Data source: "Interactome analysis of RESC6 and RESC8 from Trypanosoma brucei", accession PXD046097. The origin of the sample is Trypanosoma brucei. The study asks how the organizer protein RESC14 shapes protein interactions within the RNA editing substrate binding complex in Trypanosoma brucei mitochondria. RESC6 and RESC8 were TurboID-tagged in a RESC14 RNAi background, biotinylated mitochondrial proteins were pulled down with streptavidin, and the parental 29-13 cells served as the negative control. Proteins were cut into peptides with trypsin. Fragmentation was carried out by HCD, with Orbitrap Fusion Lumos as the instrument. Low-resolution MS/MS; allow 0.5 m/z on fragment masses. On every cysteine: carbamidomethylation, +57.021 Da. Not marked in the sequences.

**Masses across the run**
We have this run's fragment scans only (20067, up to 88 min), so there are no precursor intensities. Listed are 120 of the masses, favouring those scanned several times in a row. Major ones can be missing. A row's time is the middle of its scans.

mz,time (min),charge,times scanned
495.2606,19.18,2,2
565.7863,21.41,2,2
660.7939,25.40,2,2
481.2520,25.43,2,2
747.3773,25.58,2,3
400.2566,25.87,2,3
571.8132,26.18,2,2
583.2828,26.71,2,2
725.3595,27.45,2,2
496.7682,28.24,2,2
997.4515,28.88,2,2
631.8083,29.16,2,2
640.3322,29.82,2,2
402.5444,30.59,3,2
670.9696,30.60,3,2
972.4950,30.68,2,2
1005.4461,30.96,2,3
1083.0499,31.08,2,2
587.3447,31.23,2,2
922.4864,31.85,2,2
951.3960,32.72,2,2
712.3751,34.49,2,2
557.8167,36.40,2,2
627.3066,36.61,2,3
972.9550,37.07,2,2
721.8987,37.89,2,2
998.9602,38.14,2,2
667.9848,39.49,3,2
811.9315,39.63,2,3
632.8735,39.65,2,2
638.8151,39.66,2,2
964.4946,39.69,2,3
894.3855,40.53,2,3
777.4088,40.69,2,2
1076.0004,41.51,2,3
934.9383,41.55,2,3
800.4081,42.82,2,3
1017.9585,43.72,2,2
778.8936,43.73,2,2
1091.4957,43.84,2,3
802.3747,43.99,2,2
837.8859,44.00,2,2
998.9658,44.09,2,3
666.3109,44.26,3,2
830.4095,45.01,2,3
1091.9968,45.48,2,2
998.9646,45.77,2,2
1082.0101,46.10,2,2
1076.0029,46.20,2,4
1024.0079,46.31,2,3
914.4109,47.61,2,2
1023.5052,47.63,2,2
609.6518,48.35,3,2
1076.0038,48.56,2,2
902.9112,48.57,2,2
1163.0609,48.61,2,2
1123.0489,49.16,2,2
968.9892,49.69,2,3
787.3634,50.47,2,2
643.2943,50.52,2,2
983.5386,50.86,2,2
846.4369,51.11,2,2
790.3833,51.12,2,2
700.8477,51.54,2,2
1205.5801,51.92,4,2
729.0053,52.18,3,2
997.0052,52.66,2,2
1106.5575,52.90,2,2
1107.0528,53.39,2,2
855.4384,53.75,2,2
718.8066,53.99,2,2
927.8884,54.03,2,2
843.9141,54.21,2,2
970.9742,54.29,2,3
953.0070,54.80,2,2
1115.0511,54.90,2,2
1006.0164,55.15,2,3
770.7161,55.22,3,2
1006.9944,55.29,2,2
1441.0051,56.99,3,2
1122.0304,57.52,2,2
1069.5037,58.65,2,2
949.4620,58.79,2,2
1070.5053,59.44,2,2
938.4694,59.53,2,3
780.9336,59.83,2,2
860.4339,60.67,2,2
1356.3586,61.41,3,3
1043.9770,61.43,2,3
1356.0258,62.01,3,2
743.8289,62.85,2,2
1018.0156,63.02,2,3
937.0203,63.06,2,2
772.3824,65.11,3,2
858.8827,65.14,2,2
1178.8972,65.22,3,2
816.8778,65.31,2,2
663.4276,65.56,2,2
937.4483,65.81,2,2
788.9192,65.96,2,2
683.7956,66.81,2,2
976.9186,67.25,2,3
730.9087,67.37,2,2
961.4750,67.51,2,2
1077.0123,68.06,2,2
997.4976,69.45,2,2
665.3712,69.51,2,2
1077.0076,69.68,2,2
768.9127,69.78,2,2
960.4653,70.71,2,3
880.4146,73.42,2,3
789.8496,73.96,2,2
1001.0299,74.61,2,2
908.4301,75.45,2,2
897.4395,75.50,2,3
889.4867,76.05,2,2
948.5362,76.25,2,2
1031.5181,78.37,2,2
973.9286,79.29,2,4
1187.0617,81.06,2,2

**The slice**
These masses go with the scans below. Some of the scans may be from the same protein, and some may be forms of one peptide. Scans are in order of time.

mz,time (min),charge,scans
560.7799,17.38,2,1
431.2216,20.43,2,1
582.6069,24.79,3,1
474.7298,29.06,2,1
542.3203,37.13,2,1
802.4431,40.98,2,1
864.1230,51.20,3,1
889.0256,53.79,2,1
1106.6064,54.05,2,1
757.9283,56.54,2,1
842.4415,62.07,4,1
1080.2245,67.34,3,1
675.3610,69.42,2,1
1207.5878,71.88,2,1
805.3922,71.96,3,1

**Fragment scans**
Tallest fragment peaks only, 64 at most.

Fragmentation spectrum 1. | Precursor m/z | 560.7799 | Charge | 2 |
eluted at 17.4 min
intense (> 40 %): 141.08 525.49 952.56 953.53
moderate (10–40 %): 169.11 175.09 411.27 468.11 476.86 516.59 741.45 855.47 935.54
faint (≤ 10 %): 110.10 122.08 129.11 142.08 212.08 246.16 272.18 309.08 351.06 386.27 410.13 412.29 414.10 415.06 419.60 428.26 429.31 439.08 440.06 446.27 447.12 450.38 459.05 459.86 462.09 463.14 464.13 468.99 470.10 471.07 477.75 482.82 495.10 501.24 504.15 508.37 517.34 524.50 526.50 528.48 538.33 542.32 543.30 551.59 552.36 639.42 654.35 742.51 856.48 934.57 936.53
What each peak is:
- 175.09: y1 +R
- 411.27: y3 +HV
- 654.35: y5 +QD
- 741.45: y6 +S
- 855.47: y7 +N
- 428.26: y7++
- 952.56: y8 +P
- 476.86: y8++
- 525.49: y9++ +P
- 169.11: b2 +AP
- 508.37: y4-H2O
- 934.57: y8-H2O
- 935.54: y8-NH3
- 516.59: y9-H2O++
- 141.08: a2
- 110.10: imm(H)
- 412.29: y3 M+1
- 742.51: y6 M+1
- 856.48: y7 M+1
- 936.53: y8-NH3 M+1
- 953.53: y8 M+1
Suggested sequence: APPNSQDHVR
Probability correct: 99%

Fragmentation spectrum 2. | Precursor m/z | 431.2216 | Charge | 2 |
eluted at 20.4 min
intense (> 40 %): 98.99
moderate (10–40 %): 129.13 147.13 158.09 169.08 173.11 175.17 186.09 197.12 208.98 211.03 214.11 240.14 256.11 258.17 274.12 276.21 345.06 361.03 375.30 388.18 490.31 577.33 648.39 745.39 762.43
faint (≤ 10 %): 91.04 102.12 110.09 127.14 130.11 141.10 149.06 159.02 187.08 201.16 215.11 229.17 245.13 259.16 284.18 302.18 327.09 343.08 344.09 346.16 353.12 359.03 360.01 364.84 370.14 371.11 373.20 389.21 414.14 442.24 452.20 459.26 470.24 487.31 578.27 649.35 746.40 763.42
What each peak is:
- 147.13: y1 +K
- 276.21: y2 +E
- 375.30: y3 +V
- 490.31: y4 +D
- 577.33: y5 +S
- 648.39: y6 +A
- 762.43: y7 +N
- 214.11: b2 +VN
- 487.31: b5 +ASD
- 129.13: y1-H2O
- 258.17: y2-H2O
- 745.39: y7-NH3
- 197.12: b2-NH3
- 470.24: b5-NH3
- 186.09: a2
- 459.26: a5
- 578.27: y5 M+1
- 649.35: y6 M+1
- 746.40: y7-NH3 M+1
- 763.42: y7 M+1
Suggested sequence: VNASDVEK
Probability correct: 99%

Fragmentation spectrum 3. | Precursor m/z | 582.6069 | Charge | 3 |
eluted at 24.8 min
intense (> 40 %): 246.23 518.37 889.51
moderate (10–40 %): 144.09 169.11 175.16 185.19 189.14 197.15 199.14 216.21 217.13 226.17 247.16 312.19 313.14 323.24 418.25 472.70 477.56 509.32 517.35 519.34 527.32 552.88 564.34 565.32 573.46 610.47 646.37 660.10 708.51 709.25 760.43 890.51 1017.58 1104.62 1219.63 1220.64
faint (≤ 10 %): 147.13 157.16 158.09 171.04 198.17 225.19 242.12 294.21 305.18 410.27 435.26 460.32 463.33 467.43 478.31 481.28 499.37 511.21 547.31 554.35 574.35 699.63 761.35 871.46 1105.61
What each peak is:
- 175.16: y1 +R
- 246.23: y2 +A
- 418.25: y4 +GD
- 517.35: y5 +V
- 646.37: y6 +E
- 760.43: y7 +N
- 889.51: y8 +E
- 1017.58: y9 +K
- 1104.62: y10 +S
- 552.88: y10++
- 1219.63: y11 +D
- 610.47: y11++
- 660.10: y12++ +V
- 708.51: y13++ +P
- 472.70: y13+++
- 217.13: b2 +DT
- 527.32: b5 +NPV
- 157.16: y1-H2O
- 499.37: y5-H2O
- 871.46: y8-H2O
- 199.14: b2-H2O
- 410.27: b4-H2O
- 189.14: a2
- 509.32: y9++ or b5-H2O
- 761.35: y7 M+1
- 890.51: y8 M+1
- 1105.61: y10 M+1
- 1220.64: y11 M+1
Suggested sequence: DTNPVDSKENEVGDAR
Probability correct: 99%

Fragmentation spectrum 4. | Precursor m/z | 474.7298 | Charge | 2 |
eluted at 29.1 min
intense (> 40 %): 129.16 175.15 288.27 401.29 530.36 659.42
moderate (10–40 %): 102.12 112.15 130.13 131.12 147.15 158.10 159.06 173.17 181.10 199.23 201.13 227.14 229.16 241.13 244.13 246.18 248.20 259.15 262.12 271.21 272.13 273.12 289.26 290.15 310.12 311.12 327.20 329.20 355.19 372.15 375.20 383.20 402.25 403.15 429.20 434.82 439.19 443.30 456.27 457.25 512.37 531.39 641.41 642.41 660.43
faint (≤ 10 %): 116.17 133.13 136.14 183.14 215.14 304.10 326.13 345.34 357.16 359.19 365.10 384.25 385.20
What each peak is:
- 175.15: y1 +R
- 288.27: y2 +L
- 401.29: y3 +L
- 530.36: y4 +E
- 659.42: y5 +E
- 290.15: b2 +EC
- 158.10: y1-NH3
- 271.21: y2-NH3
- 512.37: y4-H2O
- 641.41: y5-H2O
- 272.13: b2-H2O
- 102.12: a1
- 262.12: a2
- 402.25: y3 M+1
- 531.39: y4 M+1
- 660.43: y5 M+1
Suggested sequence: ECEELLR
Probability correct: 99%

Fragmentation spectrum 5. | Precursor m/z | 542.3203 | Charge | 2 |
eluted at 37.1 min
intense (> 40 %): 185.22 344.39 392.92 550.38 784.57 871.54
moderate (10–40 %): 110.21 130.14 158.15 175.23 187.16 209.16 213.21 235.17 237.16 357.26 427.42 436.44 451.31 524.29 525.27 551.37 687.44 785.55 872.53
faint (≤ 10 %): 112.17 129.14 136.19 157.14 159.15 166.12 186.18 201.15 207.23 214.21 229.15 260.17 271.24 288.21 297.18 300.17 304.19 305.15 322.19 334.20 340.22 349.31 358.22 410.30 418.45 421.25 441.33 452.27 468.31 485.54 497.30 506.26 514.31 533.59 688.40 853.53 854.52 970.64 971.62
What each peak is:
- 175.23: y1 +R
- 288.21: y2 +L
- 451.31: y3 +Y
- 550.38: y4 +V
- 687.44: y5 +H
- 344.39: y5++
- 784.57: y6 +P
- 392.92: y6++
- 871.54: y7 +S
- 436.44: y7++
- 970.64: y8 +V
- 213.21: b2 +LV
- 300.17: b3 +S
- 157.14: y1-H2O
- 158.15: y1-NH3
- 271.24: y2-NH3
- 853.53: y7-H2O
- 854.52: y7-NH3
- 427.42: y7-H2O++
- 185.22: a2
- 110.21: imm(H)
- 136.19: imm(Y)
- 452.27: y3 M+1
- 551.37: y4 M+1
- 688.40: y5 M+1
- 785.55: y6 M+1
- 872.53: y7 M+1
- 971.62: y8 M+1
Suggested sequence: LVSPHVYLR
Probability correct: 99%

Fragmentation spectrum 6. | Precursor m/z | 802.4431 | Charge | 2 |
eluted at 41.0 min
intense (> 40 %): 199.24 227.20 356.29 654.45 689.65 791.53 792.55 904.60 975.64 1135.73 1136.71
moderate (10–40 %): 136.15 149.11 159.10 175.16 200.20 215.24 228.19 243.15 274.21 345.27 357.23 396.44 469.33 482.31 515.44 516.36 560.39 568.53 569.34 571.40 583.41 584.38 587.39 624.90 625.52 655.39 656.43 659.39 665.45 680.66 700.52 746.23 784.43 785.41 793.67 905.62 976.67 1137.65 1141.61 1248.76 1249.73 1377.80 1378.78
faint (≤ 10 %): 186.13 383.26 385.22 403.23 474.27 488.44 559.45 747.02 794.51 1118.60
What each peak is:
- 175.16: y1 +R
- 274.21: y2 +V
- 345.27: y3 +A
- 482.31: y4 +H
- 583.41: y5 +T
- 654.45: y6 +A
- 791.53: y7 +H
- 396.44: y7++
- 904.60: y8 +L
- 975.64: y9 +A
- 488.44: y9++
- 1135.73: y10 +C
- 568.53: y10++
- 1248.76: y11 +I
- 624.90: y11++
- 1377.80: y12 +E
- 689.65: y12++
- 746.23: y13++ +L
- 227.20: b2 +LL
- 356.29: b3 +E
- 469.33: b4 +I
- 700.52: b6 +CA
- 1118.60: y10-NH3
- 199.24: a2
- 357.23: b3 M+1
- 584.38: y5 M+1
- 792.55: y7 M+1
- 905.62: y8 M+1
- 976.67: y9 M+1
- 1136.71: y10 M+1
- 1249.73: y11 M+1
- 1378.78: y12 M+1
Suggested sequence: LLEICALHATHAVR
Probability correct: 99%

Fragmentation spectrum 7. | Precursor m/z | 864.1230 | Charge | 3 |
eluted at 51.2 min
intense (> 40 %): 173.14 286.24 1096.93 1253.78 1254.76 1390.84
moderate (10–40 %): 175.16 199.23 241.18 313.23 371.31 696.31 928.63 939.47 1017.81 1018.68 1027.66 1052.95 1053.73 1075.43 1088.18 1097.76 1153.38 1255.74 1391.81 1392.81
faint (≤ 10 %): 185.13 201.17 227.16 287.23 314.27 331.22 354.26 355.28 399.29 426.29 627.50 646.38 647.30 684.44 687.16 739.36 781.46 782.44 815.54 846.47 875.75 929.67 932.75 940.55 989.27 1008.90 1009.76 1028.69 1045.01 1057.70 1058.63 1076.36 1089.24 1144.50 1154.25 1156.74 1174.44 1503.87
What each peak is:
- 175.16: y1 +R
- 371.31: y3 +PV
- 684.44: y6 +NAQ
- 815.54: y7 +M
- 928.63: y8 +L
- 1057.70: y9 +E
- 1156.74: y10 +V
- 1253.78: y11 +P
- 627.50: y11++
- 1390.84: y12 +H
- 696.31: y12++
- 1503.87: y13 +I
- 989.27: y18++
- 1017.81: y19++ +G
- 1052.95: y20++ +A
- 1096.93: y21++ +S
- 1153.38: y22++ +L
- 173.14: b2 +TA
- 286.24: b3 +L
- 399.29: b4 +L
- 354.26: y3-NH3
- 687.16: y12-H2O++
- 1058.63: y9 M+1
- 1254.76: y11 M+1
- 1391.81: y12 M+1
Suggested sequence: TALLSAGNNSGTIHPVELMNAQPVR
Probability correct: 99%

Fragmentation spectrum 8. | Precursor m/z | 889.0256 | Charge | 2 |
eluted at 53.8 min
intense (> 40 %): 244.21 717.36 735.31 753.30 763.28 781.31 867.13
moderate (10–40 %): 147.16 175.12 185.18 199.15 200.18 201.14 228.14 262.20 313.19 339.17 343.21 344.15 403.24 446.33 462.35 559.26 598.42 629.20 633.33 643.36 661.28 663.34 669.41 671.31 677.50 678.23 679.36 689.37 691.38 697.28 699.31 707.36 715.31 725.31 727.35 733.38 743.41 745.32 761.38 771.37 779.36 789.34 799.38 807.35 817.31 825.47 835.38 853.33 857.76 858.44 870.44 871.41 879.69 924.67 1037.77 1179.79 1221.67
What each peak is:
- 147.16: y1 +K
- 244.21: y2 +P
- 598.42: y6
- 669.41: y7 +A
- 733.38: y15++
- 199.15: b2 +VV
- 339.17: y3-H2O
- 825.47: a8
- 835.38: b8-H2O or y9-H2O
- 853.33: y9 or b8
- 924.67: y10 or b9
Suggested sequence: VVLHGSFIAIAAPGSIPK
Probability correct: 99%

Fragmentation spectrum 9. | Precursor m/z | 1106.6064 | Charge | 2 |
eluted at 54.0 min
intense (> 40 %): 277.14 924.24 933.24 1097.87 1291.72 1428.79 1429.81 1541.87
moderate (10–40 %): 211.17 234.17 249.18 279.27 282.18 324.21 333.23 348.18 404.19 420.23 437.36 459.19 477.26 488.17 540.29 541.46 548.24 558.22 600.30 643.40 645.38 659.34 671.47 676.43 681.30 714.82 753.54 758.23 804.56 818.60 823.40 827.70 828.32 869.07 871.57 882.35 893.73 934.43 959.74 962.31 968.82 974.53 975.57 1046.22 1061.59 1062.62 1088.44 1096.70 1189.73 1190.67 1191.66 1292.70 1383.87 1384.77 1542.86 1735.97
What each peak is:
- 234.17: y2 +SK
- 333.23: y3 +V
- 420.23: y4 +S
- 477.26: y5 +G
- 548.24: y6 +A
- 676.43: y8 +GA
- 804.56: y9 +Q
- 974.53: y11 +GL
- 1061.59: y12 +S
- 1190.67: y13 +E
- 1291.72: y14 +T
- 1428.79: y15 +H
- 714.82: y15++
- 1541.87: y16 +L
- 933.24: y19++ +PLL
- 968.82: y20++ +A
- 277.14: b2 +YI
- 348.18: b3 +A
- 558.22: b5 +PL
- 671.47: b6 +L
- 1735.97: b17
- 459.19: y5-H2O
- 659.34: y8-NH3
- 924.24: y19-H2O++
- 959.74: y20-H2O++
- 540.29: b5-H2O
- 249.18: a2
- 643.40: a6
- 1097.87: prec-H2O++
- 975.57: y11 M+1
- 1062.62: y12 M+1
- 1191.66: y13 M+1
- 1292.70: y14 M+1
- 1429.81: y15 M+1
- 1542.86: y16 M+1
Suggested sequence: YIAPLLLHTESGLQGAAGSVSK
Probability correct: 99%

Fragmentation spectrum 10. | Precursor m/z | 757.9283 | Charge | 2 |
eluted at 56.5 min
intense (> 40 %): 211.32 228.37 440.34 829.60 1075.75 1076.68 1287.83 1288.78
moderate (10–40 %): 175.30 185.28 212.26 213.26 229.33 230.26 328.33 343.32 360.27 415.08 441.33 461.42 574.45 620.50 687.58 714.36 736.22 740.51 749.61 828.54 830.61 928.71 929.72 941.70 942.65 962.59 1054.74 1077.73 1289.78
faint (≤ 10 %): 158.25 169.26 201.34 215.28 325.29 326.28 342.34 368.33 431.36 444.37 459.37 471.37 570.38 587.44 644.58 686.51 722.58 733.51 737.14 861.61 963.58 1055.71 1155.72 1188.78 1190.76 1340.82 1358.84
What each peak is:
- 175.30: y1 +R
- 360.27: y3 +QG
- 461.42: y4 +T
- 574.45: y5 +L
- 687.58: y6 +L
- 829.60: y8 +AA
- 928.71: y9 +V
- 1075.75: y10 +F
- 1190.76: y11 +D
- 1287.83: y12 +P
- 644.58: y12++
- 722.58: y13++ +R
- 228.37: b2 +AR
- 325.29: b3 +P
- 440.34: b4 +D
- 587.44: b5 +F
- 686.51: b6 +V
- 828.54: b8 +AA
- 941.70: b9 +L
- 471.37: b9++
- 1054.74: b10 +L
- 1155.72: b11 +T
- 1340.82: b13 +QG
- 158.25: y1-NH3
- 215.28: y2-NH3
- 342.34: y3-H2O
- 343.32: y3-NH3
- 444.37: y4-NH3
- 211.32: b2-NH3
- 570.38: b5-NH3
- 740.51: b7-NH3
- 441.33: b4 M+1
- 830.61: y8 M+1
- 929.72: y9 M+1
- 942.65: b9 M+1
- 1055.71: b10 M+1
- 1076.68: y10 M+1
- 1288.78: y12 M+1
Suggested sequence: ARPDFVAALLTQGR
Probability correct: 99%

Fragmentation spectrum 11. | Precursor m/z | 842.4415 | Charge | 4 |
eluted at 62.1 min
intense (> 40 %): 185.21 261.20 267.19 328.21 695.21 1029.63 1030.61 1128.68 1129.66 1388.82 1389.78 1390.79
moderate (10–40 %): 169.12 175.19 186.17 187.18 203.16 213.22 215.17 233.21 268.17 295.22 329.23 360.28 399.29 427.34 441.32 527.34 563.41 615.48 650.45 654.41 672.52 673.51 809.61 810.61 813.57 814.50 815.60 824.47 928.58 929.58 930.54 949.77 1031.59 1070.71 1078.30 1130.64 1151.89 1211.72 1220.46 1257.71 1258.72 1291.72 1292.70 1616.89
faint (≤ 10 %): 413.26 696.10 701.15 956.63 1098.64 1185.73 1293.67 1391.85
What each peak is:
- 615.48: y6
- 672.52: y7 +G
- 956.63: y10 +NGI
- 1070.71: y11 +N
- 1185.73: y12 +D
- 650.45: y13++ +N
- 701.15: y14++ +T
- 1616.89: y16 +TD
- 949.77: y19++ +PAI
- 1078.30: y22++ +GAE
- 1151.89: y23++ +F
- 1220.46: y24++ +H
- 213.22: b2 +LV
- 328.21: b3 +D
- 427.34: b4 +V
- 928.58: b8
- 1291.72: b24++
- 654.41: y7-H2O
- 824.47: y9-H2O
- 185.21: a2
- 399.29: a4
- 673.51: y7 M+1
- 929.58: b8 M+1
Suggested sequence: LVDVLLFQHFGAEPAITDTNDNNGIGPAATKK
Probability correct: 99%

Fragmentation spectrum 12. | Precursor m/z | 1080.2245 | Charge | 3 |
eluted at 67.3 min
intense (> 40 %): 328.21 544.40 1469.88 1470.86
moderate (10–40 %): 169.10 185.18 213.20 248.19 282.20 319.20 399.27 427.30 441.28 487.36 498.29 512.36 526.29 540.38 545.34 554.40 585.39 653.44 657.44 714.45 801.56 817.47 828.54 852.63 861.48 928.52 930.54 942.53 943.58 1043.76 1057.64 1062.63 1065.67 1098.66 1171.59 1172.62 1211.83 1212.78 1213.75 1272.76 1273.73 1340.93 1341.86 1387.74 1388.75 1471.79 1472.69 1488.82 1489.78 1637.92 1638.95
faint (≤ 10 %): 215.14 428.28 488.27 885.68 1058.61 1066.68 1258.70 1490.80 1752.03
Relative to scan 11, this peptide measures about 128.09 Da lighter. The peaks in common include scan 11's b2, b3, b4 and b8. Shifted by that mass: that scan's y6 to 487.36 (y5 here), y7 to 544.40 (y6 here), y10 to 828.54 (y9 here), y11 to 942.53 (y10 here), y12 to 1057.64 (y11 here).
What each peak is:
- 248.19: y2 +TK
- 319.20: y3 +A
- 487.36: y5 +PA
- 544.40: y6 +G
- 657.44: y7 +I
- 714.45: y8 +G
- 828.54: y9 +N
- 942.53: y10 +N
- 1057.64: y11 +D
- 1171.59: y12 +N
- 1272.76: y13 +T
- 1387.74: y14 +D
- 1488.82: y15 +T
- 801.56: y16++ +I
- 885.68: y18++ +PA
- 213.20: b2 +LV
- 328.21: b3 +D
- 427.30: b4 +V
- 540.38: b5 +L
- 653.44: b6 +L
- 928.52: b8 +FQ
- 1065.67: b9 +H
- 1212.78: b10 +F
- 1340.93: b12 +GA
- 1469.88: b13 +E
- 1637.92: b15 +PA
- 526.29: y6-H2O
- 185.18: a2
- 488.27: y5 M+1
- 545.34: y6 M+1
- 943.58: y10 M+1
- 1058.61: y11 M+1
- 1066.68: b9 M+1
- 1172.62: y12 M+1
- 1213.75: b10 M+1
- 1273.73: y13 M+1
- 1341.86: b12 M+1
- 1388.75: y14 M+1
- 1470.86: b13 M+1
- 1489.78: y15 M+1
- 1638.95: b15 M+1
Suggested sequence: LVDVLLFQHFGAEPAITDTNDNNGIGPAATK
Probability correct: 99%

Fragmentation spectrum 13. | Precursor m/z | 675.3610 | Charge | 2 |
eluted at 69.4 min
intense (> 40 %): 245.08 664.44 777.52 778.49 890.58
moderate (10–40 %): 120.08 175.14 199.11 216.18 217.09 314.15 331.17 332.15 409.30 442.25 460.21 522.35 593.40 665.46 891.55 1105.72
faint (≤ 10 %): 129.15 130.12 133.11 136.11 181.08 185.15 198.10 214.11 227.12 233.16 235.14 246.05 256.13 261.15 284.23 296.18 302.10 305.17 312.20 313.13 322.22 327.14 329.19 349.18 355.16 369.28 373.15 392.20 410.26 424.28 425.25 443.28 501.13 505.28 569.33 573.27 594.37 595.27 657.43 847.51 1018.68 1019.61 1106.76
What each peak is:
- 175.14: y1 +R
- 322.22: y2 +F
- 409.30: y3 +S
- 522.35: y4 +L
- 593.40: y5 +A
- 664.44: y6 +A
- 777.52: y7 +L
- 890.58: y8 +I
- 1018.68: y9 +Q
- 1105.72: y10 +S
- 245.08: b2 +DE
- 332.15: b3 +S
- 460.21: b4 +Q
- 573.27: b5 +I
- 305.17: y2-NH3
- 392.20: y3-NH3
- 505.28: y4-NH3
- 227.12: b2-H2O
- 314.15: b3-H2O
- 442.25: b4-H2O
- 217.09: a2
- 120.08: imm(F)
- 410.26: y3 M+1
- 594.37: y5 M+1
- 665.46: y6 M+1
- 778.49: y7 M+1
- 891.55: y8 M+1
- 1019.61: y9 M+1
- 1106.76: y10 M+1
Suggested sequence: DESQILAALSFR
Probability correct: 99%

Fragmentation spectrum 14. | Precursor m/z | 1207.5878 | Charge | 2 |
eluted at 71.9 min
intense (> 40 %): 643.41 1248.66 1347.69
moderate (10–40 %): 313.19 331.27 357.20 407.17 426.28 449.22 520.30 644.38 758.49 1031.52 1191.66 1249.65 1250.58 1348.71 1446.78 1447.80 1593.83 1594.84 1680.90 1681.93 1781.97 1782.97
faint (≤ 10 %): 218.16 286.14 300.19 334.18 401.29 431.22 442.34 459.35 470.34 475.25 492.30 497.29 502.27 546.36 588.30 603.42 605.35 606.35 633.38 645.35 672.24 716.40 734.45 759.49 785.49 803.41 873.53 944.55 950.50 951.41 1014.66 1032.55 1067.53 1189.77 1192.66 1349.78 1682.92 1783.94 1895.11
What each peak is:
- 218.16: y2 +AK
- 331.27: y3 +L
- 459.35: y4 +Q
- 546.36: y5 +S
- 643.41: y6 +P
- 758.49: y7 +D
- 873.53: y8 +D
- 944.55: y9 +A
- 1031.52: y10 +S
- 1191.66: y11 +C
- 1248.66: y12 +G
- 1347.69: y13 +V
- 1446.78: y14 +V
- 1593.83: y15 +F
- 1680.90: y16 +S
- 1781.97: y17 +T
- 1895.11: y18 +L
- 334.18: b3 +YGI
- 449.22: b4 +D
- 520.30: b5 +A
- 633.38: b6 +L
- 734.45: b7 +T
- 1067.53: b10 +SFV
- 442.34: y4-NH3
- 1014.66: y10-NH3
- 431.22: b4-H2O
- 502.27: b5-H2O
- 716.40: b7-H2O
- 803.41: b8-H2O
- 950.50: b9-H2O
- 492.30: a5
- 605.35: a6
- 644.38: y6 M+1
- 759.49: y7 M+1
- 951.41: b9-H2O M+1
- 1032.55: y10 M+1
- 1192.66: y11 M+1
- 1249.65: y12 M+1
- 1348.71: y13 M+1
- 1447.80: y14 M+1
- 1594.84: y15 M+1
- 1681.93: y16 M+1
- 1782.97: y17 M+1
Suggested sequence: YGIDALTSFVVGCSADDPSQLAK
Probability correct: 99%

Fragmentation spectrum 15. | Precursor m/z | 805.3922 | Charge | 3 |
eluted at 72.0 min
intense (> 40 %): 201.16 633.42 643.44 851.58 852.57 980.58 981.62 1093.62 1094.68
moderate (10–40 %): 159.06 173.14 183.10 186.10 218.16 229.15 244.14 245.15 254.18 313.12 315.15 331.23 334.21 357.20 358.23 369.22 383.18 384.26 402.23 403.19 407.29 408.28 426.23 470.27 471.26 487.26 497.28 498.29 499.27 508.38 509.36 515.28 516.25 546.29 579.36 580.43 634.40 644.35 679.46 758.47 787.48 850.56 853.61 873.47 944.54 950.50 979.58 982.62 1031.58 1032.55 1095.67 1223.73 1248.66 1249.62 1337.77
The same neutral mass as scan 14, at another charge and at about the same time. Recurring here: scan 14's y3, y5, y6, y7, y8, y9, y10 and y12.
What each peak is:
- 218.16: y2 +AK
- 331.23: y3 +L
- 546.29: y5 +SQ
- 643.44: y6 +P
- 758.47: y7 +D
- 873.47: y8 +D
- 944.54: y9 +A
- 1031.58: y10 +S
- 1248.66: y12 +GC
- 334.21: b3 +YGI
- 633.42: b6 +DAL
- 1223.73: b12
- 201.16: y2-NH3
- 950.50: b9-H2O
- 634.40: b6 M+1
- 644.35: y6 M+1
- 1032.55: y10 M+1
- 1249.62: y12 M+1
Suggested sequence: YGIDALTSFVVGCSADDPSQLAK
Probability correct: 99%

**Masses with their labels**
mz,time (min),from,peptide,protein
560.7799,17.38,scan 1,APPNSQDHVR,Tb08.26N11.110
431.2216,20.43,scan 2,VNASDVEK,Tb08.26N11.110
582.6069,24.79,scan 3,DTNPVDSKENEVGDAR,Tb08.26N11.110
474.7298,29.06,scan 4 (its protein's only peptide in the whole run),ECEELLR,Intraflagellar transport protein 140 (Q388F5) (rests on one peptide)
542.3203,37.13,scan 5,LVSPHVYLR,Tb08.26N11.110
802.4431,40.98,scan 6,LLEICALHATHAVR,Tb08.26N11.110
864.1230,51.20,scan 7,TALLSAGNNSGTIHPVELMNAQPVR,Tb08.26N11.110
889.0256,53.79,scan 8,VVLHGSFIAIAAPGSIPK,Tb08.26N11.110
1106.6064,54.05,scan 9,YIAPLLLHTESGLQGAAGSVSK,Tb08.26N11.110
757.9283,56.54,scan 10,ARPDFVAALLTQGR,Tb08.26N11.110
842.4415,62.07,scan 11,LVDVLLFQHFGAEPAITDTNDNNGIGPAATKK,Tb08.26N11.110
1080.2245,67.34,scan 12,LVDVLLFQHFGAEPAITDTNDNNGIGPAATK,Tb08.26N11.110
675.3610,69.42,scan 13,DESQILAALSFR,Tb08.26N11.110
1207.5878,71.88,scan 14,YGIDALTSFVVGCSADDPSQLAK,Tb08.26N11.110
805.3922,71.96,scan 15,YGIDALTSFVVGCSADDPSQLAK,Tb08.26N11.110

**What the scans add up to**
- Scans 1, 2, 3, 5, 6, 7, 8, 9, 10, 11, 12, 13, 14 and 15: 13 peptides of Uncharacterized protein (Tb08.26N11.110, Q582A8). These scans cover residues 9-54, 63-70, 127-136, 151-168, 258-271, 294-332, 394-405, 413-434, 454-462 and 555-579 of its 587 residues.